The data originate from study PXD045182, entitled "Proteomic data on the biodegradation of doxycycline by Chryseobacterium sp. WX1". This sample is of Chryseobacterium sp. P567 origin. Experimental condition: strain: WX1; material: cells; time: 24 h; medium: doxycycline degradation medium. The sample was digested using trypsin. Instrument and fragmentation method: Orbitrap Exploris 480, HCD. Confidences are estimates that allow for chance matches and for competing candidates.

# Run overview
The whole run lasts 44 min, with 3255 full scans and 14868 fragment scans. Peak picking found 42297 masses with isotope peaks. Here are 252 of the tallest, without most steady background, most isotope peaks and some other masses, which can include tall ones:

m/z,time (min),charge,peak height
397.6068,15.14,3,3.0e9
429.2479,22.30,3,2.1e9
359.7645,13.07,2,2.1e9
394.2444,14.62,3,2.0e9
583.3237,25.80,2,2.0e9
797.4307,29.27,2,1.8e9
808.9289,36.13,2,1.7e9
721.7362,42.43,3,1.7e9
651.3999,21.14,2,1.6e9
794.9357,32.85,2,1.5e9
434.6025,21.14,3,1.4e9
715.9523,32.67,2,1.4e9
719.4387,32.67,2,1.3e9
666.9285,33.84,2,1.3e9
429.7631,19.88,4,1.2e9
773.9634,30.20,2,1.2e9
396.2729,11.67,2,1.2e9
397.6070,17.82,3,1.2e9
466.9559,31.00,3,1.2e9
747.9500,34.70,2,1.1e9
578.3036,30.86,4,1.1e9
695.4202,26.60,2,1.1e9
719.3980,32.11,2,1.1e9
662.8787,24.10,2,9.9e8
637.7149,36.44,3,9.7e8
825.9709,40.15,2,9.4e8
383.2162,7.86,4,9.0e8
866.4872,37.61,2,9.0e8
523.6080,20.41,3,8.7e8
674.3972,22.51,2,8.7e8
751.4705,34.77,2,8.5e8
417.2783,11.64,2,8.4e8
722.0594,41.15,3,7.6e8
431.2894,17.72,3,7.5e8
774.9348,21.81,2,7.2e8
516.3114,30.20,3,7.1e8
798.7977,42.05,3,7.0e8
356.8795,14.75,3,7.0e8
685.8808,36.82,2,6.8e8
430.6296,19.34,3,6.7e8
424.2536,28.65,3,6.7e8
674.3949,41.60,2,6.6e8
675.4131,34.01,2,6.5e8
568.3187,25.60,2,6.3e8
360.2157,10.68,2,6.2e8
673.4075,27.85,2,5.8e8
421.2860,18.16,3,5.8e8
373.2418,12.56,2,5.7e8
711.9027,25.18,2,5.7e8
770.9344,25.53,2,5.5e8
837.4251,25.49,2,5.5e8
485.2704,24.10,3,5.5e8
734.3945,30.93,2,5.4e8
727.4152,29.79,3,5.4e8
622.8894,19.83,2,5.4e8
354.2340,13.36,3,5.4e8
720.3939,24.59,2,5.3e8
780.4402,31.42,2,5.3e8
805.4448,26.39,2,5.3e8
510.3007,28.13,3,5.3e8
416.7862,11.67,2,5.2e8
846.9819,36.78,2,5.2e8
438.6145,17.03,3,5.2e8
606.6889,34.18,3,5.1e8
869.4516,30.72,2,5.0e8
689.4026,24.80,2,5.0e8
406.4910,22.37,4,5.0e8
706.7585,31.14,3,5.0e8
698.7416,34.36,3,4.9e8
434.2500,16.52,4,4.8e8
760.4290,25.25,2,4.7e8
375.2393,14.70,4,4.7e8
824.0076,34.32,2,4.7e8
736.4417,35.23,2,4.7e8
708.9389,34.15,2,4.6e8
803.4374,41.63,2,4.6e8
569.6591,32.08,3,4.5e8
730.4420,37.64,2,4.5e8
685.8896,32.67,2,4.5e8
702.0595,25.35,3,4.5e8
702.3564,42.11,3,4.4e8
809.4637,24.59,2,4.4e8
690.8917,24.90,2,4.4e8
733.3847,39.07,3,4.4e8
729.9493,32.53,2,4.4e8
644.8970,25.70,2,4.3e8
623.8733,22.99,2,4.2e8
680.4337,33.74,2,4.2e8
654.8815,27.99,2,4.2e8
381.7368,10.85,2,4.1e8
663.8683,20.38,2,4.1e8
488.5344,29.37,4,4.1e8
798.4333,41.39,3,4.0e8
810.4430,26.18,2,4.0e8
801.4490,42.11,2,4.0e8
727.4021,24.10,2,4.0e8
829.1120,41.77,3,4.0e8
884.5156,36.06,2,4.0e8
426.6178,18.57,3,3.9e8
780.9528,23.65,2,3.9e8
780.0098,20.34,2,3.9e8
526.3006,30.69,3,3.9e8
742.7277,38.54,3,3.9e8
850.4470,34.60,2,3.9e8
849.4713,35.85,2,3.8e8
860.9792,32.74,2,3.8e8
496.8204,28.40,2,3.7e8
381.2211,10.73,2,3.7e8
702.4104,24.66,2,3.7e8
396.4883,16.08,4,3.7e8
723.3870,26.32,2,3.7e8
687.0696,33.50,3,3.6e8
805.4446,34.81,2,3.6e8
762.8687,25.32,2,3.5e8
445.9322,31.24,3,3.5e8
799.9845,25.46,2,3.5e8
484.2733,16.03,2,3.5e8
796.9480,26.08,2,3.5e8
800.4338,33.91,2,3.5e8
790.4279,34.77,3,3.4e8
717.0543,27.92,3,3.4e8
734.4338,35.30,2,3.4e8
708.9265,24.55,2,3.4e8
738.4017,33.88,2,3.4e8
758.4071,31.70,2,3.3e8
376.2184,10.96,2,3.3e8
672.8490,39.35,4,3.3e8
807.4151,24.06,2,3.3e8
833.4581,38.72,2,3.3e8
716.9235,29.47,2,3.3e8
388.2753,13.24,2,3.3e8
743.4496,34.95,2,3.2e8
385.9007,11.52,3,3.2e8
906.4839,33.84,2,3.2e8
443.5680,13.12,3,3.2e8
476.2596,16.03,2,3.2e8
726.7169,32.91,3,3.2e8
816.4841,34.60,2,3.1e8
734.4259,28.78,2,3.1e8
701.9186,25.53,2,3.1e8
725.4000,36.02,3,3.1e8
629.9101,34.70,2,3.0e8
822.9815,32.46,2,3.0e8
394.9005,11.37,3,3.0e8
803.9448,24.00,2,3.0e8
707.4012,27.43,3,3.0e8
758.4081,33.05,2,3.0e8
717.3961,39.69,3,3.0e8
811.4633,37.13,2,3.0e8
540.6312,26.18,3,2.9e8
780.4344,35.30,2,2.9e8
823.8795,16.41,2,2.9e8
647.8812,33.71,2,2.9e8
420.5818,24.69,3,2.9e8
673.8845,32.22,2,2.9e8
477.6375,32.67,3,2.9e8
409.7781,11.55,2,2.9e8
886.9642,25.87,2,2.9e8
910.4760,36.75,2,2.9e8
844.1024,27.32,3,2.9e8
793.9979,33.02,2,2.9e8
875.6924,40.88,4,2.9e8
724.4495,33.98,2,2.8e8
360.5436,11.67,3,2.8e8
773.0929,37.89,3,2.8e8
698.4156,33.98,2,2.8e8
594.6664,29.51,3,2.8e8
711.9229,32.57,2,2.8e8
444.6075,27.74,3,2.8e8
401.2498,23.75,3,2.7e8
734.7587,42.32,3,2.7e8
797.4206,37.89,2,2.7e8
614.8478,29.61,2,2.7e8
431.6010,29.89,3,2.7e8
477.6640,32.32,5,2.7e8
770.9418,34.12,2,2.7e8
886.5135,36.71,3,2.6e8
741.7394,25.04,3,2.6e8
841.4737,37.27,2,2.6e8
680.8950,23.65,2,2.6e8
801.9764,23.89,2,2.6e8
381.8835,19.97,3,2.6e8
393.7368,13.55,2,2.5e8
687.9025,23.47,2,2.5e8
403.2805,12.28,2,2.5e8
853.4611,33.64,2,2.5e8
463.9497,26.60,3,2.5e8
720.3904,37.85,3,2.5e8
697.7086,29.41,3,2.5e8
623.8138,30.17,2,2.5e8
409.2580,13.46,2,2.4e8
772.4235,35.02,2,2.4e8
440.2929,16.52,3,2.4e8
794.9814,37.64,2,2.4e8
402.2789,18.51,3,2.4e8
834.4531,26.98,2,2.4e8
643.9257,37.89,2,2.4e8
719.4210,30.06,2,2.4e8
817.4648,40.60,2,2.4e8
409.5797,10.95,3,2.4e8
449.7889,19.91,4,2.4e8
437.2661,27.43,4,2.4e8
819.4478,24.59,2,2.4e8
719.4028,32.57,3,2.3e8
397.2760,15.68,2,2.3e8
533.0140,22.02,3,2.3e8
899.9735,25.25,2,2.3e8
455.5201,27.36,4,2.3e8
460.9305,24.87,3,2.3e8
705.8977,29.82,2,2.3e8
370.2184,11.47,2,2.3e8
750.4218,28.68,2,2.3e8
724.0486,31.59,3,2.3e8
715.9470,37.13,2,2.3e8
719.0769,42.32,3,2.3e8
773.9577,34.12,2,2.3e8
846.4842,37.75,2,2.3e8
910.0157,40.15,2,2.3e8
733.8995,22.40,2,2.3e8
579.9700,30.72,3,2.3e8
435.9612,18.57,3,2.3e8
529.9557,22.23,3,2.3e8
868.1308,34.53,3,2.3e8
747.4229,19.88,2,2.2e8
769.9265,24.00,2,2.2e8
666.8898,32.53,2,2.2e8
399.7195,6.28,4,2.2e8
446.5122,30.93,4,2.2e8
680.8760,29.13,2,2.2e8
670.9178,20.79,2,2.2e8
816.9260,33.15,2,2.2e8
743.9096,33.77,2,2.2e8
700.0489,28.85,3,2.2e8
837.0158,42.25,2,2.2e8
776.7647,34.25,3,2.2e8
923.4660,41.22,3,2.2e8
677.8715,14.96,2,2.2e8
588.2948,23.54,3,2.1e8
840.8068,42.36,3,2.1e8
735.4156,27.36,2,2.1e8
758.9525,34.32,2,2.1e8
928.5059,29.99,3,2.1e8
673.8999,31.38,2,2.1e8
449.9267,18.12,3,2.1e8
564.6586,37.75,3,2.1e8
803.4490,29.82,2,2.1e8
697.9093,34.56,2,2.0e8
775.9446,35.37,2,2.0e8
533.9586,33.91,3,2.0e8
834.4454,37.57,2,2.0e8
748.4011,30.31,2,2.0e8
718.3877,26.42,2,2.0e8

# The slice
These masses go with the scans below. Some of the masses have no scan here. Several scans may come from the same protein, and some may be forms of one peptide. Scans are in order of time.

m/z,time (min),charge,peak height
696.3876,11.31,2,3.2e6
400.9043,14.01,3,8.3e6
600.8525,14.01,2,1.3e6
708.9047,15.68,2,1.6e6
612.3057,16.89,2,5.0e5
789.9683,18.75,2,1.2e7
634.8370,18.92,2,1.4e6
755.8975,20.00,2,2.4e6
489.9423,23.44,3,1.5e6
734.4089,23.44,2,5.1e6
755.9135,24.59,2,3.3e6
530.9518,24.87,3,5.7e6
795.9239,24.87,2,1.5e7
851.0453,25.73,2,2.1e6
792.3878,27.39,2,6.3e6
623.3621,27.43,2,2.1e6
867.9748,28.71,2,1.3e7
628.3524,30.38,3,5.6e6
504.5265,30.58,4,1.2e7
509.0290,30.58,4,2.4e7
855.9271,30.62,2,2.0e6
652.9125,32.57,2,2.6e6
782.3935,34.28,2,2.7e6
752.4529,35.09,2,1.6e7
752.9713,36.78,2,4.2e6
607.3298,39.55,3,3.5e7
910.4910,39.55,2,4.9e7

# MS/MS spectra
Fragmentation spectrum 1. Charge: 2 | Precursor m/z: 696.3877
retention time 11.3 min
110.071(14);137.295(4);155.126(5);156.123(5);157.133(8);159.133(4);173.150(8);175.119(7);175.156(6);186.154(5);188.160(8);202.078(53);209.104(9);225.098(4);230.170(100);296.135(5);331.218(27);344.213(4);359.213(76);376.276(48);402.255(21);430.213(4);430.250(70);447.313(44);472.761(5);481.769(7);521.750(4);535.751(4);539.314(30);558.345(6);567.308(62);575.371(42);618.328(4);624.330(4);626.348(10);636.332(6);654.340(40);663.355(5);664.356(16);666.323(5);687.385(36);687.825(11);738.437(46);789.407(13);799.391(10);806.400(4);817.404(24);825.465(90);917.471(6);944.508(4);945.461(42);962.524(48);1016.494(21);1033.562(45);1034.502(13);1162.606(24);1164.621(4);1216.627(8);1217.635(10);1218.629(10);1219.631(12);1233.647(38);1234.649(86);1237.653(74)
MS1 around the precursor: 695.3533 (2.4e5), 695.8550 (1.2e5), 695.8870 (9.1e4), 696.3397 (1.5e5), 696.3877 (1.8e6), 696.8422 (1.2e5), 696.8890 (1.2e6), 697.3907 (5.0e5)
Fragment assignments: {"y(1) +K[TMT6plex]": 376.28, "y(2) +A": 447.31, "y(3) +Q": 575.37, "y(4) +Y": 738.44, "y(5) +S": 825.47, "y(6) +H": 962.52, "y(6)^2": 481.77, "y(7) +A": 1033.56, "b(1) +[TMT6plex]-E": 359.21, "b(2) +A": 430.25, "b(3) +H": 567.31, "b(4) +S": 654.34, "b(5) +Y": 817.40, "b(6) +Q": 945.46, "b(7) +A": 1016.49, "y(3)-NH3": 558.35, "y(6)-H2O": 944.51, "y(6)-H2O^2": 472.76, "b(4)-H2O": 636.33, "b(5)-H2O": 799.39, "a(1)": 331.22, "a(2)": 402.26, "a(3)": 539.31, "a(4)": 626.35, "a(5)": 789.41, "a(6)": 917.47, "p-H2O^2": 687.39, "int. AH": 209.10, "int. HS": 225.10, "int. AHS": 296.14, "H immonium": 110.07, "intact tag": 230.17}
Candidate: [TMT6plex]-EAHSYQAK[TMT6plex] (confidence 99%)

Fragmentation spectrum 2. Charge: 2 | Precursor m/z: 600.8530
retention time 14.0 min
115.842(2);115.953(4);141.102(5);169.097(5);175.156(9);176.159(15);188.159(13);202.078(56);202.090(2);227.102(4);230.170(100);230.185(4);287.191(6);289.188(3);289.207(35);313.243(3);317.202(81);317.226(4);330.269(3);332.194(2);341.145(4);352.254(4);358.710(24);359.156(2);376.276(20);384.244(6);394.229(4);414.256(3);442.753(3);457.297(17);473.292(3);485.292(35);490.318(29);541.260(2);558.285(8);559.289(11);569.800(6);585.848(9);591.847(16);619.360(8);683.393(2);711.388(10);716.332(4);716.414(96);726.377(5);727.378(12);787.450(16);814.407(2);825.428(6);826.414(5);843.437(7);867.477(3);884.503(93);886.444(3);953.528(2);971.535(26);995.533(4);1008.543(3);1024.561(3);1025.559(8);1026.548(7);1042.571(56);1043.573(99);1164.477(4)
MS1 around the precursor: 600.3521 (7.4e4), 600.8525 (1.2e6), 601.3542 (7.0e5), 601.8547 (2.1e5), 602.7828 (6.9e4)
Fragment assignments: {"y(1) +K[TMT6plex]": 376.28, "y(2) +N": 490.32, "y(3) +E": 619.36, "y(4) +P": 716.41, "y(4)^2": 358.71, "y(5) +A": 787.45, "y(5)^2": 394.23, "y(6) +P": 884.50, "y(6)^2": 442.75, "b(1) +[TMT6plex]-S": 317.20, "b(2) +P": 414.26, "b(3) +A": 485.29, "b(5) +PE": 711.39, "b(6) +N": 825.43, "y(2)-NH3": 473.29, "y(6)-NH3": 867.48, "a(1)": 289.21, "a(3)": 457.30, "a(5)": 683.39, "p-H2O^2": 591.85, "int. PA-CO": 141.10, "int. PA": 169.10, "int. PE": 227.10, "int. PEN": 341.15, "intact tag": 230.17}
Candidate: [TMT6plex]-SPAPENK[TMT6plex] (confidence 99%)

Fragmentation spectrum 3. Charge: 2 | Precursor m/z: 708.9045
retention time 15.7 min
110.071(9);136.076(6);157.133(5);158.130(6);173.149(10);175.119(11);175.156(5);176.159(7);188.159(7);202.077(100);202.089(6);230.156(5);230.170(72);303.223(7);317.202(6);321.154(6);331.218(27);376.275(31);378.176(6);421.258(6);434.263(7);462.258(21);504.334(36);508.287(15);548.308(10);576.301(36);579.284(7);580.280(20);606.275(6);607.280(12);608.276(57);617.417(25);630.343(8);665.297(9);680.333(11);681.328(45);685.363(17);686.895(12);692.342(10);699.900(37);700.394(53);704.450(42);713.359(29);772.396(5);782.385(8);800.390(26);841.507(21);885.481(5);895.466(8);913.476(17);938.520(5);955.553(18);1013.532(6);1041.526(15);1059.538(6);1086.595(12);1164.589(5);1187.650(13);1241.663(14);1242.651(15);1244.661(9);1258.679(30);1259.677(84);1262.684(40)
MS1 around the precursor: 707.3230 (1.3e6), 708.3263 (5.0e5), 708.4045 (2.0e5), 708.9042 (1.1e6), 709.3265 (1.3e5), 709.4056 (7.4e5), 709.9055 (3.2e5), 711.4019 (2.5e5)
Fragment assignments: {"y(1) +K[TMT6plex]": 376.28, "y(2) +Q": 504.33, "y(3) +I": 617.42, "y(4) +S": 704.45, "y(5) +H": 841.51, "y(5)^2": 421.26, "y(6) +N": 955.55, "y(7) +M": 1086.60, "b(1) +[TMT6plex]-T": 331.22, "b(2) +M": 462.26, "b(3) +N": 576.30, "b(4) +H": 713.36, "b(5) +S": 800.39, "b(6) +I": 913.48, "b(7) +Q": 1041.53, "y(6)-NH3": 938.52, "b(5)-H2O": 782.39, "b(6)-H2O": 895.47, "a(1)": 303.22, "a(2)": 434.26, "a(3)": 548.31, "a(4)": 685.36, "a(5)": 772.40, "a(6)": 885.48, "p-H2O^2": 699.90, "p-NH3^2": 700.39, "H immonium": 110.07, "intact tag": 230.17}
Candidate: [TMT6plex]-TMNHSIQK[TMT6plex] (confidence 99%)

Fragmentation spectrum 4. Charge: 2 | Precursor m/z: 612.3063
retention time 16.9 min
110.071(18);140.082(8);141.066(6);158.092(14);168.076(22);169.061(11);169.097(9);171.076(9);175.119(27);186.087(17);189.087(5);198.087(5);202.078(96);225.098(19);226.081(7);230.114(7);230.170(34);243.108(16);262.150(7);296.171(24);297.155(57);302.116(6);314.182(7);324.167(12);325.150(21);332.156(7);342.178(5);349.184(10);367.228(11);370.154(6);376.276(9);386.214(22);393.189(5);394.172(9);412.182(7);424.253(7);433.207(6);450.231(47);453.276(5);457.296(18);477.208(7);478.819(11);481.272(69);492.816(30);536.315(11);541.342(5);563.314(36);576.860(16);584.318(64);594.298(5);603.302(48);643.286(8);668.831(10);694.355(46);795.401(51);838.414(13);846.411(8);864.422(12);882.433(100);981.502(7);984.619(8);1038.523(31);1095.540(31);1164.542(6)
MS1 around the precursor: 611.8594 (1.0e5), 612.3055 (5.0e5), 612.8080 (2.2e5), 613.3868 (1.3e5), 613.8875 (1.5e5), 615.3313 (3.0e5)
Fragment assignments: {"y(1) +R": 175.12, "y(2) +S": 262.15, "y(3) +S": 349.18, "y(4) +T": 450.23, "y(5) +I": 563.31, "y(6) +M": 694.36, "y(7) +T": 795.40, "y(8) +S": 882.43, "y(9) +V": 981.50, "y(10) +G": 1038.52, "y(11) +G": 1095.54, "b(2) +QG": 186.09, "b(3) +G": 243.11, "b(4) +V": 342.18, "y(3)-NH3": 332.16, "y(4)-NH3": 433.21, "y(8)-H2O": 864.42, "b(2)-H2O": 168.08, "b(2)-NH3": 169.06, "b(3)-H2O": 225.10, "b(3)-NH3": 226.08, "b(4)-H2O": 324.17, "b(4)-NH3": 325.15, "b(5)-NH3": 412.18, "b(7)-H2O": 643.29, "a(2)": 158.09, "a(4)": 314.18, "p-H2O^2": 603.30, "int. ST-H2O": 171.08, "int. ST": 189.09}
Candidate: QGGVSTMITSSR (confidence 99%)

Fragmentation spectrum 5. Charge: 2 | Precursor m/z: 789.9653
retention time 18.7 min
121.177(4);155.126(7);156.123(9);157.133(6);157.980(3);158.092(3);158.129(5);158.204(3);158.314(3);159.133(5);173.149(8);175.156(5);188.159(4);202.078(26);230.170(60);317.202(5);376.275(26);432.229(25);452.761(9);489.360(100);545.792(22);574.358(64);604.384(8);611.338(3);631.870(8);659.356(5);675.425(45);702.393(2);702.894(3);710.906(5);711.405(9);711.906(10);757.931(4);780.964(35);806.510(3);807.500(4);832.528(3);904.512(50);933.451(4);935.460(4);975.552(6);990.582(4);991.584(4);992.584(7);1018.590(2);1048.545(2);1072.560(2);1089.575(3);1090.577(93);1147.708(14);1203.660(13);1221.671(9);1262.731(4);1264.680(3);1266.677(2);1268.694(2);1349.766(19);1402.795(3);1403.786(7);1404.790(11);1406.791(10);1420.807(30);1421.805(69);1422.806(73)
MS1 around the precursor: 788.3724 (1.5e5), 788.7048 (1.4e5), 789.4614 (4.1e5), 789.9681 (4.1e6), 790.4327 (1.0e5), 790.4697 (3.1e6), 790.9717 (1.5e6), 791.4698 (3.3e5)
Fragment assignments: {"y(1) +K[TMT6plex]": 376.28, "y(2) +L": 489.36, "y(3) +D": 604.38, "y(4) +A": 675.43, "y(6) +K[TMT6plex]D": 1147.71, "y(6)^2": 574.36, "y(7) +D": 1262.73, "y(7)^2": 631.87, "b(1) +[TMT6plex]-S": 317.20, "b(2) +D": 432.23, "b(4) +K[TMT6plex]D": 904.51, "b(4)^2": 452.76, "b(5) +A": 975.55, "b(6) +D": 1090.58, "b(6)^2": 545.79, "b(7) +L": 1203.66, "b(6)-H2O": 1072.56, "p-H2O^2": 780.96, "int. DK[TMT6plex]DA": 659.36, "intact tag": 230.17}
Candidate: [TMT6plex]-SDK[TMT6plex]DADLK[TMT6plex] (confidence 70%)

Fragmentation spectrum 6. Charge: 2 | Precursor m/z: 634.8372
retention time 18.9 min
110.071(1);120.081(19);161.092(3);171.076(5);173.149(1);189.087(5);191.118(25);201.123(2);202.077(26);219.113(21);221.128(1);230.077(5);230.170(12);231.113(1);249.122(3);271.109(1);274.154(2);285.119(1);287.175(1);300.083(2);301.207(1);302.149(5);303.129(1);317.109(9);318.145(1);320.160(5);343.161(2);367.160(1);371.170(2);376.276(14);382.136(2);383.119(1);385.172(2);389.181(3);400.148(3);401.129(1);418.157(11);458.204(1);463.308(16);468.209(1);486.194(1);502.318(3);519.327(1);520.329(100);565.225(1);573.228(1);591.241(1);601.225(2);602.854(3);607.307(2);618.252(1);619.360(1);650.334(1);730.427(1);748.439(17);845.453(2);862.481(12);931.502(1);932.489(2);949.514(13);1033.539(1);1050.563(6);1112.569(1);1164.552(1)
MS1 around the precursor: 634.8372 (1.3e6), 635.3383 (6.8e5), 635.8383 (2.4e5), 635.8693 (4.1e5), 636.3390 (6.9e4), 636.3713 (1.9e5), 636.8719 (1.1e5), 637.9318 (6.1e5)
Fragment assignments: {"y(1) +K[TMT6plex]": 376.28, "y(2) +S": 463.31, "y(3) +G": 520.33, "y(5) +DI": 748.44, "y(6) +N": 862.48, "y(7) +S": 949.51, "y(8) +T": 1050.56, "b(2) +AF": 219.11, "b(3) +T": 320.16, "y(3)-H2O": 502.32, "y(5)-H2O": 730.43, "y(6)-NH3": 845.45, "y(7)-H2O": 931.50, "y(7)-NH3": 932.49, "y(8)-NH3": 1033.54, "b(3)-H2O": 302.15, "b(4)-H2O": 389.18, "b(6)-H2O": 618.25, "a(2)": 191.12, "int. TS-CO": 161.09, "int. TS-H2O": 171.08, "int. TS": 189.09, "int. FT-CO": 221.13, "int. ND": 230.08, "int. FT-H2O": 231.11, "int. FT": 249.12, "int. TSN-H2O": 285.12, "int. TSN": 303.13, "int. SND": 317.11, "int. NDI": 343.16, "int. TSND": 418.16, "F immonium": 120.08, "intact tag": 230.17}
Candidate: AFTSNDIGSK[TMT6plex] (confidence 99%)

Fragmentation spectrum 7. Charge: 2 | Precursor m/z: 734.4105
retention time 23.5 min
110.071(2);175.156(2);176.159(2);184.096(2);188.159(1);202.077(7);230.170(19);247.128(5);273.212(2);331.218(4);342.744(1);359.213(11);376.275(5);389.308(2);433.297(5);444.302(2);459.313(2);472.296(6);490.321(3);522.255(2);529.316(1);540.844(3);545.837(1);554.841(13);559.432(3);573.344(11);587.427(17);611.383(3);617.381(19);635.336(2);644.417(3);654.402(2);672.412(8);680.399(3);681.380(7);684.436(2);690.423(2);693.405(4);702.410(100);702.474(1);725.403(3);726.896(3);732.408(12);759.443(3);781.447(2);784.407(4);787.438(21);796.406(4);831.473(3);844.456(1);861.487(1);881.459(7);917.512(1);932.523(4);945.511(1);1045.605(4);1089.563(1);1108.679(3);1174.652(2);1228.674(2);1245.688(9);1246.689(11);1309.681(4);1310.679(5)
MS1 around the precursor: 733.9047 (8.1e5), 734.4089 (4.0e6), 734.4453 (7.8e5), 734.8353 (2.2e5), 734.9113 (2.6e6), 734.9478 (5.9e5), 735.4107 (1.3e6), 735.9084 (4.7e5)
Fragment assignments: {"y(1) +K[TMT6plex]": 376.28, "y(4) +GTM[Oxidation]": 681.38, "y(5) +N[Deamidated]": 796.41, "b(1) +[TMT6plex]-E": 359.21, "b(2) +L": 472.30, "b(3) +T": 573.34, "b(4) +V": 672.41, "b(5) +N[Deamidated]": 787.44, "b(6) +G": 844.46, "b(7) +T": 945.51, "y(2)-CH4SO": 459.31, "y(4)-CH4SO": 617.38, "y(5)-CH4SO": 732.41, "y(6)-CH4SO": 831.47, "y(7)-CH4SO": 932.52, "y(8)-CH4SO": 1045.61, "b(4)-H2O": 654.40, "a(1)": 331.22, "a(2)": 444.30, "a(4)": 644.42, "a(5)": 759.44, "a(7)": 917.51, "p-CH4SO^2": 702.41, "p-H2O^2": 725.40, "intact tag": 230.17}
Candidate: [TMT6plex]-ELTVN[Deamidated]GTM[Oxidation]K[TMT6plex] (confidence 99%)

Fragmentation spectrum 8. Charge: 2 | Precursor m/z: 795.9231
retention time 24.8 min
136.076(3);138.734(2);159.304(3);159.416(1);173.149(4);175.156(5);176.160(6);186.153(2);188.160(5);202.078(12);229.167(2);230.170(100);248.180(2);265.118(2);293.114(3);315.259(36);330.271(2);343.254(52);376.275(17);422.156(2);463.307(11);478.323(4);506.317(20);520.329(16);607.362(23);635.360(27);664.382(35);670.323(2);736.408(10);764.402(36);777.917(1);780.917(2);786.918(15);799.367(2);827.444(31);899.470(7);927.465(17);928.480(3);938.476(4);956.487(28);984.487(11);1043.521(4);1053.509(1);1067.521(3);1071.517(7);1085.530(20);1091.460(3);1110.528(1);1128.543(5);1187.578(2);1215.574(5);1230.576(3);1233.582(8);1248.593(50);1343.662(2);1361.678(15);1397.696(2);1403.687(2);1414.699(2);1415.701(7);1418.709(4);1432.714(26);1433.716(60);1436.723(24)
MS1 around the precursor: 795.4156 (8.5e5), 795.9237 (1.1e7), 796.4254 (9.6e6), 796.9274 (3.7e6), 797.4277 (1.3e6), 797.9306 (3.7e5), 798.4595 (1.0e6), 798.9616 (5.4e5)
Fragment assignments: {"y(1) +K[TMT6plex]": 376.28, "y(2) +S": 463.31, "y(3) +G": 520.33, "y(4) +S": 607.36, "y(5) +G": 664.38, "y(6) +Y": 827.44, "y(7) +E": 956.49, "y(8) +E": 1085.53, "y(9) +Y": 1248.59, "b(1) +[TMT6plex]-I": 343.25, "b(2) +Y": 506.32, "b(3) +E": 635.36, "b(4) +E": 764.40, "b(5) +Y": 927.47, "b(6) +G": 984.49, "b(7) +S": 1071.52, "b(8) +G": 1128.54, "b(9) +S": 1215.57, "y(7)-H2O": 938.48, "y(8)-H2O": 1067.52, "y(9)-H2O": 1230.58, "b(7)-H2O": 1053.51, "b(8)-H2O": 1110.53, "a(1)": 315.26, "a(2)": 478.32, "a(4)": 736.41, "a(5)": 899.47, "a(7)": 1043.52, "a(9)": 1187.58, "p-H2O^2": 786.92, "int. YE-CO": 265.12, "int. YE": 293.11, "int. YEE": 422.16, "Y immonium": 136.08, "intact tag": 230.17}
Candidate: [TMT6plex]-IYEEYGSGSK[TMT6plex] (confidence 99%)

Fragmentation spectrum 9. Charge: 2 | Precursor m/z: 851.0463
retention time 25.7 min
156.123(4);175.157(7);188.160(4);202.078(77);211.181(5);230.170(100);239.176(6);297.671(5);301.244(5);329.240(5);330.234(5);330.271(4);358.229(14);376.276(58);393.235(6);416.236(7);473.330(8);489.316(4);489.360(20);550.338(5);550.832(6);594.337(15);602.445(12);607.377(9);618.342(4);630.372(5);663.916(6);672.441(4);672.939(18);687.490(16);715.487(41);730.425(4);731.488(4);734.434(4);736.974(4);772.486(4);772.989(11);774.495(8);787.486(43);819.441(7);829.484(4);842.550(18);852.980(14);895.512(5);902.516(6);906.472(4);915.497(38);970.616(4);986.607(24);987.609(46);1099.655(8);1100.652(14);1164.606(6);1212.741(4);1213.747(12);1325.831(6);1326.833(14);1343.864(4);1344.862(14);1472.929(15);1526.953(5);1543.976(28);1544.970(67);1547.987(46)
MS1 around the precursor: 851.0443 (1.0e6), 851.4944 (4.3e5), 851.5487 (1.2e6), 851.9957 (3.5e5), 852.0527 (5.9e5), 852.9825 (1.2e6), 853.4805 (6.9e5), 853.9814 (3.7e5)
Fragment assignments: {"y(1) +K[TMT6plex]": 376.28, "y(2) +L": 489.36, "y(3) +I": 602.45, "y(4) +E": 731.49, "y(7) +PSA": 986.61, "y(8) +K[TMT6plex]": 1343.86, "y(8)^2": 672.44, "b(1) +[TMT6plex]-Q": 358.23, "b(2) +K[TMT6plex]": 715.49, "b(5) +PSA": 970.62, "b(6) +E": 1099.66, "b(6)^2": 550.34, "b(7) +I": 1212.74, "b(8) +L": 1325.83, "y(8)-NH3": 1326.83, "y(8)-NH3^2": 663.92, "a(1)": 330.23, "a(2)": 687.49, "p-NH3^2": 842.55, "intact tag": 230.17}
Candidate: [TMT6plex]-QK[TMT6plex]PSAEILK[TMT6plex] (confidence 99%)

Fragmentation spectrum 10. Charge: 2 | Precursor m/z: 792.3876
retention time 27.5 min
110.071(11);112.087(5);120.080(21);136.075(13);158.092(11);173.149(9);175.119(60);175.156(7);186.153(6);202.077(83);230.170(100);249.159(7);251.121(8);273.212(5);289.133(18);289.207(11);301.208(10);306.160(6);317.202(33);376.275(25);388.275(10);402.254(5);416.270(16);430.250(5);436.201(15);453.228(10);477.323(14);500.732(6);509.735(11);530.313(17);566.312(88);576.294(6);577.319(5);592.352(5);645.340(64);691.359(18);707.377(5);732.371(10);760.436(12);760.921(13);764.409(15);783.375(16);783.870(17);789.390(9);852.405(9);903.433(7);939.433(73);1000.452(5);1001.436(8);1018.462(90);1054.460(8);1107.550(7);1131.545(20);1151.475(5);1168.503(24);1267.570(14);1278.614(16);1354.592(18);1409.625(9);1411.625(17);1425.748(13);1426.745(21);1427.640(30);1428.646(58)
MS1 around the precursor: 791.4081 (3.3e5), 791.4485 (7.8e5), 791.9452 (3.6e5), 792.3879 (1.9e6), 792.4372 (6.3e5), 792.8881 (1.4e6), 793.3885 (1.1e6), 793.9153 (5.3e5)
Fragment assignments: {"y(1) +R": 175.12, "y(2) +M": 306.16, "y(3) +F": 453.23, "y(4) +I": 566.31, "y(7) +GND": 852.41, "y(8) +S": 939.43, "y(9) +D": 1054.46, "y(10) +N": 1168.50, "y(11) +V": 1267.57, "b(1) +[TMT6plex]-S": 317.20, "b(2) +V": 416.27, "b(3) +N": 530.31, "b(4) +D": 645.34, "b(5) +S": 732.37, "b(6) +G": 789.39, "b(7) +N": 903.43, "b(8) +D": 1018.46, "b(9) +I": 1131.55, "b(10) +F": 1278.61, "y(1)-NH3": 158.09, "y(2)-NH3": 289.13, "y(3)-NH3": 436.20, "y(10)-NH3": 1151.48, "b(8)-H2O": 1000.45, "b(8)-NH3": 1001.44, "a(1)": 289.21, "a(2)": 388.28, "p-H2O^2": 783.38, "p-NH3^2": 783.87, "R-NH3 immonium": 112.09, "F immonium": 120.08, "intact tag": 230.17}
Candidate: [TMT6plex]-SVNDSGNDIFMR (confidence 99%)

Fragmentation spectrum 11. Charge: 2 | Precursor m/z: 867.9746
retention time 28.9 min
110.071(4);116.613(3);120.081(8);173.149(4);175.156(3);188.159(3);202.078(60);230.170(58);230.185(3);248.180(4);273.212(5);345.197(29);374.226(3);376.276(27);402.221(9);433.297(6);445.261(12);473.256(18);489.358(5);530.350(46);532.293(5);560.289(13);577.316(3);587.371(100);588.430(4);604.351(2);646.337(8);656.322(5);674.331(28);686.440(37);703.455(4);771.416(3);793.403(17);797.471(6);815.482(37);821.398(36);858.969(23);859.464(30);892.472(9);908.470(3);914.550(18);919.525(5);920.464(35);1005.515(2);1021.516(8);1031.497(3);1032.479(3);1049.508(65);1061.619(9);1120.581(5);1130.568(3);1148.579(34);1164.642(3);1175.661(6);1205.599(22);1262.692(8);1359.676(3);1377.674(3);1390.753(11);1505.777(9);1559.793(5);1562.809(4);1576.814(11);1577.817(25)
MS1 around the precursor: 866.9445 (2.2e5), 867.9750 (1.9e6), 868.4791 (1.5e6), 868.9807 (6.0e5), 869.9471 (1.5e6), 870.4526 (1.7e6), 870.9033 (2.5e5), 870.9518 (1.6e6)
Fragment assignments: {"y(1) +K[TMT6plex]": 376.28, "y(2) +G": 433.30, "y(3) +P": 530.35, "y(4) +G": 587.37, "y(5) +V": 686.44, "y(6) +E": 815.48, "y(7) +V": 914.55, "y(8) +F": 1061.62, "y(9) +N": 1175.66, "y(10) +S": 1262.69, "y(12) +GA": 1390.75, "b(1) +[TMT6plex]-D": 345.20, "b(2) +G": 402.22, "b(3) +A": 473.26, "b(4) +S": 560.29, "b(5) +N": 674.33, "b(6) +F": 821.40, "b(7) +V": 920.46, "b(8) +E": 1049.51, "b(9) +V": 1148.58, "b(10) +G": 1205.60, "b(12) +PG": 1359.68, "y(6)-H2O": 797.47, "b(5)-H2O": 656.32, "b(8)-H2O": 1031.50, "b(8)-NH3": 1032.48, "b(9)-H2O": 1130.57, "a(2)": 374.23, "a(3)": 445.26, "a(4)": 532.29, "a(5)": 646.34, "a(6)": 793.40, "a(7)": 892.47, "a(8)": 1021.52, "a(9)": 1120.58, "p-H2O^2": 858.97, "p-NH3^2": 859.46, "F immonium": 120.08, "intact tag": 230.17}
Candidate: [TMT6plex]-DGASNFVEVGPGK[TMT6plex] (confidence 99%)

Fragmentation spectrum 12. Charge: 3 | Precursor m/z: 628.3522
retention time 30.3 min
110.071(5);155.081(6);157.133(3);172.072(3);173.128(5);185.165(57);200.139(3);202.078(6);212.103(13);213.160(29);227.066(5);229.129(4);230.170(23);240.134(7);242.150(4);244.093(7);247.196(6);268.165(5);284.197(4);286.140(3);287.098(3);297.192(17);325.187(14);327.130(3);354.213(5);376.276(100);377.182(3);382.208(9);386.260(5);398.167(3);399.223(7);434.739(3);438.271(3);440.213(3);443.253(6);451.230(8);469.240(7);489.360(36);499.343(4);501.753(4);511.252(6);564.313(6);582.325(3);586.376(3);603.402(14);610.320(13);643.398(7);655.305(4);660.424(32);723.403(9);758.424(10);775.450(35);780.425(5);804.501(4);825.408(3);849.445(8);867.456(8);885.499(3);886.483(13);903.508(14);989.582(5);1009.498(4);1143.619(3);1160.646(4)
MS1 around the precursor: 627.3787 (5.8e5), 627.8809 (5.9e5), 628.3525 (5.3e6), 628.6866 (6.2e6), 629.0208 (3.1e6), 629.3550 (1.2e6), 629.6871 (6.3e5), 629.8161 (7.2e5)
Fragment assignments: {"y(1) +K[TMT6plex]": 376.28, "y(2) +I": 489.36, "y(3) +N": 603.40, "y(4) +G": 660.42, "y(5) +D": 775.45, "y(6) +Q": 903.51, "y(9) +GSI": 1160.65, "b(2) +LV": 213.16, "b(3) +A": 284.20, "b(4) +D": 399.22, "b(7) +PGG": 610.32, "b(8) +I": 723.40, "b(9) +G": 780.43, "b(10) +S": 867.46, "y(3)-NH3": 586.38, "y(4)-NH3": 643.40, "y(5)-NH3": 758.42, "y(6)-NH3": 886.48, "y(6)-H2O^2": 443.25, "y(9)-NH3": 1143.62, "b(10)-H2O": 849.45, "a(2)": 185.17, "a(7)": 582.33, "int. PG": 155.08, "int. GN": 172.07, "int. PGG": 212.10, "int. IQ": 242.15, "int. QD": 244.09, "int. VAD": 286.14, "int. DGN": 287.10, "int. PGGI": 325.19, "int. DPGG": 327.13, "int. PGGIG": 382.21, "int. PGGIGS": 469.24, "intact tag": 230.17}
Candidate: LVADPGGIGSIQDGNIK[TMT6plex] (confidence 99%)

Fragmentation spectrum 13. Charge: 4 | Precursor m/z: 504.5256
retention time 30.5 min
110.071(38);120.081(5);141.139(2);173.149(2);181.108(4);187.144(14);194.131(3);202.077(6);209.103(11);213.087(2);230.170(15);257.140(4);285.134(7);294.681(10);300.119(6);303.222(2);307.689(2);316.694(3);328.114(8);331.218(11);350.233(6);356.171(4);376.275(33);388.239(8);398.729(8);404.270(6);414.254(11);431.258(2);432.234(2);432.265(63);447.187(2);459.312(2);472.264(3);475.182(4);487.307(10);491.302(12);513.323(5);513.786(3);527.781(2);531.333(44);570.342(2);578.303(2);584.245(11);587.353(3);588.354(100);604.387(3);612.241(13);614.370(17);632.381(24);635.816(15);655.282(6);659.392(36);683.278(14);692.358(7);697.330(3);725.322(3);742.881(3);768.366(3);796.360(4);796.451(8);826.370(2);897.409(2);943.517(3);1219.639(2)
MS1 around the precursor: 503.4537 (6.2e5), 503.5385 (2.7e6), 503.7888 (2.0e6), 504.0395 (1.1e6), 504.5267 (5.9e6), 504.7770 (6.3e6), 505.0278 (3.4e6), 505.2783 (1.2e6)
Fragment assignments: {"y(1) +K[TMT6plex]": 376.28, "y(2) +D": 491.30, "y(3) +P": 588.35, "y(3)^2": 294.68, "y(4) +A": 659.39, "y(5) +H": 796.45, "y(5)^2": 398.73, "y(6) +F": 943.52, "y(6)^2": 472.26, "y(7)^2 +E[Dehydrated]": 527.78, "y(8)^2 +T": 578.30, "y(9)^2 +D": 635.82, "y(10)^2 +L": 692.36, "y(11)^2 +T": 742.88, "b(1) +[TMT6plex]-T": 331.22, "b(2) +T": 432.27, "b(3) +V": 531.33, "b(4) +T": 632.38, "b(9)": 1219.64, "y(3)-H2O": 570.34, "b(2)-H2O": 414.25, "b(3)-H2O": 513.32, "b(4)-H2O": 614.37, "a(1)": 303.22, "a(2)": 404.27, "a(4)": 604.39, "int. HA-CO": 181.11, "int. HA": 209.10, "int. TE[Dehydrated]": 213.09, "int. FH-CO": 257.14, "int. FH": 285.13, "int. DTE[Dehydrated]": 328.11, "int. FHA": 356.17, "int. DTE[Dehydrated]F": 475.18, "H immonium": 110.07, "F immonium": 120.08, "intact tag": 230.17}
Candidate: [TMT6plex]-TTVTLDTE[Dehydrated]FHAPDK[TMT6plex] (confidence 60%); [TMT6plex]-TTVTLDT[Dehydrated]EFHAPDK[TMT6plex] (confidence 30%)

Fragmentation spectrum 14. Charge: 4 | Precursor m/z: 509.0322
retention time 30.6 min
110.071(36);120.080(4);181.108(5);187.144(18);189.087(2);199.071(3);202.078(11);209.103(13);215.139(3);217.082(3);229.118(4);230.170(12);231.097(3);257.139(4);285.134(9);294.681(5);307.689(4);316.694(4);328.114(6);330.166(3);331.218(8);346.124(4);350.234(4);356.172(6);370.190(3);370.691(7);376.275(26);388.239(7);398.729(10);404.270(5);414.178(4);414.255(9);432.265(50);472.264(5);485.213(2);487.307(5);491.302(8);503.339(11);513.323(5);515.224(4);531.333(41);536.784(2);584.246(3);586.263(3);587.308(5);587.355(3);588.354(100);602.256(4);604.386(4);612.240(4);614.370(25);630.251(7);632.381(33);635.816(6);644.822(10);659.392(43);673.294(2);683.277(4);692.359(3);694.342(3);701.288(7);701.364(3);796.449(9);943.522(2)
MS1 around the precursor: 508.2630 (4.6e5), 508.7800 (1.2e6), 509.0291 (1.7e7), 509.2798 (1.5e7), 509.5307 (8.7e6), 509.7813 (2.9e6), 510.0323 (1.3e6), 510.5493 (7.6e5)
Fragment assignments: {"y(1) +K[TMT6plex]": 376.28, "y(2) +D": 491.30, "y(3) +P": 588.35, "y(3)^2": 294.68, "y(4) +A": 659.39, "y(5) +H": 796.45, "y(5)^2": 398.73, "y(6) +F": 943.52, "y(6)^2": 472.26, "y(7)^2 +E": 536.78, "y(8)^2 +T": 587.31, "y(9)^2 +D": 644.82, "y(10)^2 +L": 701.36, "b(1) +[TMT6plex]-T": 331.22, "b(2) +T": 432.27, "b(3) +V": 531.33, "b(4) +T": 632.38, "y(9)-H2O^2": 635.82, "y(10)-H2O^2": 692.36, "b(2)-H2O": 414.26, "b(3)-H2O": 513.32, "b(4)-H2O": 614.37, "a(2)": 404.27, "a(3)": 503.34, "a(4)": 604.39, "int. HA-CO": 181.11, "int. TL-CO": 187.14, "int. DT-CO": 189.09, "int. DT-H2O": 199.07, "int. HA": 209.10, "int. TL": 215.14, "int. DT": 217.08, "int. LD": 229.12, "int. TE": 231.10, "int. FH-CO": 257.14, "int. FH": 285.13, "int. DTE-H2O": 328.11, "int. TLD": 330.17, "int. DTE": 346.12, "int. FHA": 356.17, "int. EFH": 414.18, "int. EFHA": 485.21, "int. TEFH": 515.22, "H immonium": 110.07, "F immonium": 120.08, "intact tag": 230.17}
Candidate: [TMT6plex]-TTVTLDTEFHAPDK[TMT6plex] (confidence 90%)

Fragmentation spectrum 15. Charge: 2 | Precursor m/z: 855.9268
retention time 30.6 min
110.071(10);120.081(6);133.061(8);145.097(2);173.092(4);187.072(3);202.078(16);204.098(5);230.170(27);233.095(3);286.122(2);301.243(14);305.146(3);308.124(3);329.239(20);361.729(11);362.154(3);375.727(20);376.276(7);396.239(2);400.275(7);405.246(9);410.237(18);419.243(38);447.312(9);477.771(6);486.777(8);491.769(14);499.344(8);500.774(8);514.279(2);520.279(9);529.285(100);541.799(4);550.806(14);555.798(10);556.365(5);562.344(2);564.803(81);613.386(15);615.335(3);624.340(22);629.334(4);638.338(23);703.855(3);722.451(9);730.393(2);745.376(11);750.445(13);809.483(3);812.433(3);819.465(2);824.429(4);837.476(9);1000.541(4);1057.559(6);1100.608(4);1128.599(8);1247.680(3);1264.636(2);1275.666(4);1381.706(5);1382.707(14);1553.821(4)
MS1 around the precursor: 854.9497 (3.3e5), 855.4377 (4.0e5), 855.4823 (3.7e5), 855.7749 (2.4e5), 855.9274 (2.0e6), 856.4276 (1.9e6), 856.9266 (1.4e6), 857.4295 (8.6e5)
Fragment assignments: {"y(1) +N": 133.06, "y(2) +A": 204.10, "y(3) +T": 305.15, "b(1) +[TMT6plex]-V": 329.24, "b(2) +A": 400.28, "b(3) +V": 499.34, "b(4) +G": 556.37, "b(5) +G": 613.39, "b(6) +H": 750.45, "b(7) +S": 837.48, "b(7)^2": 419.24, "b(8) +Y": 1000.54, "b(8)^2": 500.77, "b(9) +G": 1057.56, "b(9)^2": 529.29, "b(10) +A": 1128.60, "b(10)^2": 564.80, "b(11) +F": 1275.67, "b(11)^2": 638.34, "b(12)^2 +M": 703.86, "y(2)-NH3": 187.07, "b(7)-H2O": 819.47, "b(7)-H2O^2": 410.24, "b(8)-H2O^2": 491.77, "b(9)-H2O^2": 520.28, "b(10)-H2O^2": 555.80, "b(11)-H2O^2": 629.33, "b(13)-H2O^2": 745.38, "a(1)": 301.24, "a(6)": 722.45, "a(7)": 809.48, "a(10)": 1100.61, "a(11)": 1247.68, "int. TA-CO": 145.10, "int. TA": 173.09, "int. MT": 233.10, "int. SYG": 308.12, "H immonium": 110.07, "F immonium": 120.08, "intact tag": 230.17}
Candidate: [TMT6plex]-VAVGGHSYGAFMTAN (confidence 99%)

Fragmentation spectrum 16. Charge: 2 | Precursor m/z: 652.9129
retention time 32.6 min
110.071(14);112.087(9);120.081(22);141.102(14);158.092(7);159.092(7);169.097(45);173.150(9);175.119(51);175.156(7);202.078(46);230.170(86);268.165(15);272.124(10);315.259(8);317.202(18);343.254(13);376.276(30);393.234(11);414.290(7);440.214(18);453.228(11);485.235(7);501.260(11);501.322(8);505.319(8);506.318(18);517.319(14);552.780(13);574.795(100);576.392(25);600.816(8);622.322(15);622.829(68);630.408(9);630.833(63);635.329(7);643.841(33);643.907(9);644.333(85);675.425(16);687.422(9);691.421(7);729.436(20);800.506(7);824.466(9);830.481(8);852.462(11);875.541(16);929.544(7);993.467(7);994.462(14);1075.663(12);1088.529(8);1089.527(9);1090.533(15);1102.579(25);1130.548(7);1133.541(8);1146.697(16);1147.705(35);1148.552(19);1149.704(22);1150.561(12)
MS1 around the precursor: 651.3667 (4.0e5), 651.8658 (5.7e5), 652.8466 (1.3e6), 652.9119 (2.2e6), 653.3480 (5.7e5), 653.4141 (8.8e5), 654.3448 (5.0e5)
Fragment assignments: {"y(1) +K[TMT6plex]": 376.28, "y(2) +E": 505.32, "y(4) +GL": 675.43, "y(6) +SL": 875.54, "b(1) +[TMT6plex]-S": 317.20, "b(3) +IS": 517.32, "b(4) +L": 630.41, "b(5) +G": 687.42, "b(6) +L": 800.51, "b(7) +E": 929.54, "p-H2O^2": 643.91, "intact tag": 230.17}
Candidate: [TMT6plex]-SISLGLEK[TMT6plex] (confidence 85%)

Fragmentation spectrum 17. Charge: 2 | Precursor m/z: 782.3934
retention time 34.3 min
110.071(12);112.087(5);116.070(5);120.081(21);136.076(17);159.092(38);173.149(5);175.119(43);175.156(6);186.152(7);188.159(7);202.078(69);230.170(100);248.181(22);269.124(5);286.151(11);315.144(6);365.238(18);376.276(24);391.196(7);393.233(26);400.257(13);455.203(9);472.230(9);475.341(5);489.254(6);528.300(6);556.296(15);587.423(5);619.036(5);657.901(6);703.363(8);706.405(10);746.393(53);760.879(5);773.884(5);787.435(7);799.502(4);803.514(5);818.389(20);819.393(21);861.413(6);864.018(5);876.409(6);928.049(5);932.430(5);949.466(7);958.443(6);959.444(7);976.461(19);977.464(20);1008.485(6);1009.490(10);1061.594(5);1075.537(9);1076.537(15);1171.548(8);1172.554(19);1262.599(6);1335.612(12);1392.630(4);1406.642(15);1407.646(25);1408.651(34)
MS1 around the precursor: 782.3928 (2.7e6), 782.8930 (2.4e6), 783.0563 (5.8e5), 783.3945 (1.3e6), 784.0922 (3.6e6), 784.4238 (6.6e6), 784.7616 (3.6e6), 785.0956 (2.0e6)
Fragment assignments: {"y(1) +R": 175.12, "y(3) +WQ": 489.25, "y(6) +GTV": 746.39, "y(7) +D": 861.41, "y(8) +F": 1008.49, "y(9) +Y": 1171.55, "b(1) +[TMT6plex]-Y": 393.23, "b(2) +Y": 556.30, "b(3) +F": 703.36, "b(4) +D": 818.39, "b(6) +GT": 976.46, "b(7) +V": 1075.54, "y(2)-NH3": 286.15, "y(3)-NH3": 472.23, "b(6)-H2O": 958.44, "a(1)": 365.24, "a(2)": 528.30, "p-NH3^2": 773.88, "R-NH3 immonium": 112.09, "F immonium": 120.08, "Y immonium": 136.08, "W immonium": 159.09, "intact tag": 230.17, "b(6)-H2O M+1": 959.44, "b(6) M+1": 977.46}
Candidate: [TMT6plex]-YYFDGTVWQR (confidence 99%)

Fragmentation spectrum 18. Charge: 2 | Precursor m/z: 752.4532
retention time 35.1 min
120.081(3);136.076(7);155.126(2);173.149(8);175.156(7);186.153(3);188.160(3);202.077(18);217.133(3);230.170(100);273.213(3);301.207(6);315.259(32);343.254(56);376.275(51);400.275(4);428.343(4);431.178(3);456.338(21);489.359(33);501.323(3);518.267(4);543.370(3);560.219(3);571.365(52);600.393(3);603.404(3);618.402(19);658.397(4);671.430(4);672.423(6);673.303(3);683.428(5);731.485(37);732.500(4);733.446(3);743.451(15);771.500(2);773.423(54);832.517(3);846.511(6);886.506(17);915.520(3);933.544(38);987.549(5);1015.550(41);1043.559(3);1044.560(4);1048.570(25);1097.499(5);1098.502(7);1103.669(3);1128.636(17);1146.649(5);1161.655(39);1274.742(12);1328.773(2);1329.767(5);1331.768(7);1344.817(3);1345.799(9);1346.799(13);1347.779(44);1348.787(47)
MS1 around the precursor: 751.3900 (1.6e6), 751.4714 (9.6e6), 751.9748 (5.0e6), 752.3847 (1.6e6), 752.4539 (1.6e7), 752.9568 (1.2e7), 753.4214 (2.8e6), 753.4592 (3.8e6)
Fragment assignments: {"y(1) +K[TMT6plex]": 376.28, "y(2) +I": 489.36, "y(3) +E": 618.40, "y(4) +I": 731.49, "y(5) +D": 846.51, "y(6) +S": 933.54, "y(7) +D": 1048.57, "y(8) +I": 1161.66, "b(1) +[TMT6plex]-I": 343.25, "b(2) +I": 456.34, "b(3) +D": 571.37, "b(4) +S": 658.40, "b(5) +D": 773.42, "b(6) +I": 886.51, "b(7) +E": 1015.55, "b(8) +I": 1128.64, "y(3)-H2O": 600.39, "a(1)": 315.26, "a(2)": 428.34, "a(3)": 543.37, "a(7)": 987.55, "p-H2O^2": 743.45, "int. IDSD": 431.18, "intact tag": 230.17}
Candidate: [TMT6plex]-IIDSDIEIK[TMT6plex] (confidence 99%)

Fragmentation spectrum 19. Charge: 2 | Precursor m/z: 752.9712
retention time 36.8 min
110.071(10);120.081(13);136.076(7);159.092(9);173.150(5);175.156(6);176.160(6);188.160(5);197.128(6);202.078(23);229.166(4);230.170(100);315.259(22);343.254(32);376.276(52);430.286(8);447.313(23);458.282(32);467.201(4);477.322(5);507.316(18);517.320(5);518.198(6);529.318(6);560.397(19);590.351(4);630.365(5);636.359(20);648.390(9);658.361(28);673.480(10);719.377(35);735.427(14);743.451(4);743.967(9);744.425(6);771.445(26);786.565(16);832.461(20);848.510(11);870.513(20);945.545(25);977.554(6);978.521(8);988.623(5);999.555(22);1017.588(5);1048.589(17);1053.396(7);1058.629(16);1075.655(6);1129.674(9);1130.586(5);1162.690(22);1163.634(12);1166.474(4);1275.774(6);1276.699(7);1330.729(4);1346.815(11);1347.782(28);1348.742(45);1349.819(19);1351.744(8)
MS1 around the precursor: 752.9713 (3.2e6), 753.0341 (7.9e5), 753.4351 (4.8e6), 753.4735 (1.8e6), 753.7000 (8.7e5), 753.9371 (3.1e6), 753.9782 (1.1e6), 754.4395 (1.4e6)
Fragment assignments: {"y(1) +K[TMT6plex]": 376.28, "y(2) +A": 447.31, "y(3) +L": 560.40, "y(4) +L": 673.48, "y(5) +L": 786.57, "y(7) +SD": 988.62, "y(8) +S": 1075.66, "y(9) +S": 1162.69, "b(1) +[TMT6plex]-I": 343.25, "b(2) +S": 430.29, "b(3) +S": 517.32, "b(5) +SD": 719.38, "b(6) +L": 832.46, "b(7) +L": 945.55, "b(8) +L": 1058.63, "b(9) +A": 1129.67, "a(1)": 315.26, "p-H2O^2": 743.97, "intact tag": 230.17}
Candidate: [TMT6plex]-ISSSDLLLAK[TMT6plex] (confidence 99%)

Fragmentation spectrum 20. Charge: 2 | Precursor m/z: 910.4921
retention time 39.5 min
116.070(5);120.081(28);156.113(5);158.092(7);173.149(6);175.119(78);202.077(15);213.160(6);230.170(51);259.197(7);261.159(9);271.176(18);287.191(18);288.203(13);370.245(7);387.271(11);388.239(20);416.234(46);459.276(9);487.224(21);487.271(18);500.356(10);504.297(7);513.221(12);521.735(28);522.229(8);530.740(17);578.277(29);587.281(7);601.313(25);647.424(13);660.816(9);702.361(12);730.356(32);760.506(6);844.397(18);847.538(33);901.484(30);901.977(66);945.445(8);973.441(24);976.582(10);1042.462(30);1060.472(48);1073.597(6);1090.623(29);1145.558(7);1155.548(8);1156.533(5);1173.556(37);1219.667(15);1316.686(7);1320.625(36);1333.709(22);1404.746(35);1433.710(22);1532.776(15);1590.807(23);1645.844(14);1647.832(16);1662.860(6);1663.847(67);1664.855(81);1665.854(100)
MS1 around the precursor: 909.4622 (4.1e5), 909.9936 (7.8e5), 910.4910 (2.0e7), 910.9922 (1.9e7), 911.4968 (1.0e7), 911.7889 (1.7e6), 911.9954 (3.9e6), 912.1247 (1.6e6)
Fragment assignments: {"y(1) +R": 175.12, "y(2) +L": 288.20, "y(3) +V": 387.27, "y(4) +L": 500.36, "y(5) +F": 647.42, "y(6) +I": 760.51, "y(7) +S": 847.54, "y(8) +E": 976.58, "y(9) +N": 1090.62, "y(10) +E": 1219.67, "y(11) +N": 1333.71, "y(12) +A": 1404.75, "b(1) +[TMT6plex]-G": 287.19, "b(2) +E": 416.23, "b(3) +A": 487.27, "b(4) +N": 601.31, "b(5) +E": 730.36, "b(6) +N": 844.40, "b(7) +E": 973.44, "b(8) +S": 1060.47, "b(9) +I": 1173.56, "b(10) +F": 1320.63, "b(11) +L": 1433.71, "b(12) +V": 1532.78, "y(1)-NH3": 158.09, "y(2)-NH3": 271.18, "y(3)-NH3": 370.25, "y(9)-NH3": 1073.60, "y(11)-NH3": 1316.69, "b(8)-H2O": 1042.46, "b(9)-H2O": 1155.55, "b(9)-NH3": 1156.53, "a(1)": 259.20, "a(2)": 388.24, "a(3)": 459.28, "a(5)": 702.36, "a(7)": 945.45, "a(9)": 1145.56, "p-H2O^2": 901.48, "p-NH3^2": 901.98, "int. LV": 213.16, "int. IF": 261.16, "F immonium": 120.08, "intact tag": 230.17}
Candidate: [TMT6plex]-GEANENESIFLVLR (confidence 99%)

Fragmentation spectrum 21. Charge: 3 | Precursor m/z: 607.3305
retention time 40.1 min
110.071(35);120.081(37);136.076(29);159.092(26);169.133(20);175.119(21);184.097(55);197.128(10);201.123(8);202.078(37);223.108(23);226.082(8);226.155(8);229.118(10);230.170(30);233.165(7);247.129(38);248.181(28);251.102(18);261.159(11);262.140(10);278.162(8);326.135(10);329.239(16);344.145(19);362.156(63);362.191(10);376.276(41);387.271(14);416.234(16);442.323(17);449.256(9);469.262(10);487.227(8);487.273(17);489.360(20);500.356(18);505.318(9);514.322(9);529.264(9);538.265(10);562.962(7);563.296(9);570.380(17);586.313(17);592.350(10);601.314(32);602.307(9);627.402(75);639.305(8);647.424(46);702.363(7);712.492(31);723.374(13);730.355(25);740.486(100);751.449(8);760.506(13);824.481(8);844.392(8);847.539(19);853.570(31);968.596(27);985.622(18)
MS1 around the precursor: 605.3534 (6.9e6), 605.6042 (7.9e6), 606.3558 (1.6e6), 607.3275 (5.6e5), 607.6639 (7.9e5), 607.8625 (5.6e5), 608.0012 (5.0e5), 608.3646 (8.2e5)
The same neutral mass as scan 20, in a different charge state. The peaks in common include scan 20's b(5), b(6), y(1), y(3), y(4), y(5), y(6) and y(7).
Fragment assignments: {"y(1) +R": 175.12, "y(3) +VL": 387.27, "y(4) +L": 500.36, "y(5) +F": 647.42, "y(6) +I": 760.51, "y(7) +S": 847.54, "b(2) +[TMT6plex]-GE": 416.23, "b(3) +A": 487.27, "b(4) +N": 601.31, "b(5) +E": 730.36, "b(6) +N": 844.39, "b(3)-H2O": 469.26, "a(5)": 702.36, "F immonium": 120.08, "intact tag": 230.17}
Candidate: [TMT6plex]-GEANENESIFLVLR (confidence 99%)

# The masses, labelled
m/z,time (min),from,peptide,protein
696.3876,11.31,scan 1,[TMT6plex]-EAHSYQAK[TMT6plex],a variant or close relative of S9 family peptidase (A0A411DTD5)
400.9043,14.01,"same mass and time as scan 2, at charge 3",[TMT6plex]-SPAPENK[TMT6plex],Uncharacterized protein (A0A1Z3W520)
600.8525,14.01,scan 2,[TMT6plex]-SPAPENK[TMT6plex],Uncharacterized protein (A0A1Z3W520)
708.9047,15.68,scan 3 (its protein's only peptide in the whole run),[TMT6plex]-TMNHSIQK[TMT6plex],NADP oxidoreductase (A0A0N0IVH4) (rests on one peptide)
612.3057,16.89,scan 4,QGGVSTMITSSR,porU
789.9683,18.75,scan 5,[TMT6plex]-SDK[TMT6plex]DADLK[TMT6plex] (uncertain),"pyrG, if the peptide is right"
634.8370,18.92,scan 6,AFTSNDIGSK[TMT6plex],TonB-dependent receptor (A0A411DKR3)
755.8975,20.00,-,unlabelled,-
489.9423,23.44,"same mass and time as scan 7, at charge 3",[TMT6plex]-ELTVN[Deamidated]GTM[Oxidation]K[TMT6plex],Uncharacterized protein (A0A1Z3W520)
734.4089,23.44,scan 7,[TMT6plex]-ELTVN[Deamidated]GTM[Oxidation]K[TMT6plex],Uncharacterized protein (A0A1Z3W520)
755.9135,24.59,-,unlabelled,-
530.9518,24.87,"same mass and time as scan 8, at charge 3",[TMT6plex]-IYEEYGSGSK[TMT6plex],porU
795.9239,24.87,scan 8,[TMT6plex]-IYEEYGSGSK[TMT6plex],porU
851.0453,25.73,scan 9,[TMT6plex]-QK[TMT6plex]PSAEILK[TMT6plex],S9 family peptidase (A0A411DTD5)
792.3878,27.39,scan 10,[TMT6plex]-SVNDSGNDIFMR,TonB-dependent receptor (A0A411DKR3)
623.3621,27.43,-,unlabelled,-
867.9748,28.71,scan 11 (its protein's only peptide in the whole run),[TMT6plex]-DGASNFVEVGPGK[TMT6plex],Malonyl CoA-acyl carrier protein transacylase (A0A0N0ZTL9) (rests on one peptide)
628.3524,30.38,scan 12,LVADPGGIGSIQDGNIK[TMT6plex],TonB-dependent receptor (A0A411DKR3)
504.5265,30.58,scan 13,[TMT6plex]-TTVTLDTE[Dehydrated]FHAPDK[TMT6plex] (site uncertain),TonB-dependent receptor (A0A411DKR3)
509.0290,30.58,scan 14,[TMT6plex]-TTVTLDTEFHAPDK[TMT6plex],TonB-dependent receptor (A0A411DKR3)
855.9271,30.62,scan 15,[TMT6plex]-VAVGGHSYGAFMTAN,S9 family peptidase (A0A411DTD5)
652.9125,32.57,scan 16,[TMT6plex]-SISLGLEK[TMT6plex],Bifunctional nuclease family protein (A0A411DIA6)
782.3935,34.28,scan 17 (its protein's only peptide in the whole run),[TMT6plex]-YYFDGTVWQR,Uncharacterized protein (A0A411DIE3) (rests on one peptide)
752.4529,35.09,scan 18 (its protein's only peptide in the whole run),[TMT6plex]-IIDSDIEIK[TMT6plex],histidine kinase (A0A411DTF1) (rests on one peptide)
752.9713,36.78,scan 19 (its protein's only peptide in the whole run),[TMT6plex]-ISSSDLLLAK[TMT6plex],DUF748 domain-containing protein (A0A411DSH8) (rests on one peptide)
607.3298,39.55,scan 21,[TMT6plex]-GEANENESIFLVLR,TonB-dependent receptor (A0A411DKR3)
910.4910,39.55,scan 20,[TMT6plex]-GEANENESIFLVLR,TonB-dependent receptor (A0A411DKR3)

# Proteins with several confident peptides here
- Scans 1, 9 and 15: 3 peptides of S9 family peptidase (EU348_21520, A0A411DTD5, Chryseobacterium indologenes) or of its close relatives.
- Scans 2 and 7: 2 peptides of Uncharacterized protein (EG352_12305, A0A1Z3W520, Chryseobacterium indologenes). These scans cover residues 30-38 and 63-69 of its 205 residues.
- Scans 4 and 8: 2 peptides of Type IX secretion system sortase PorU (porU, A0A411DIV1, Chryseobacterium indologenes). These scans cover residues 579-588 and 851-862 of its 1300 residues.
- Scans 6, 10, 12, 13, 14, 20 and 21: 5 peptides of TonB-dependent receptor (EU348_07110, A0A411DKR3, Chryseobacterium indologenes). These scans cover residues 93-104, 232-245, 272-281, 308-321 and 562-578 of its 716 residues.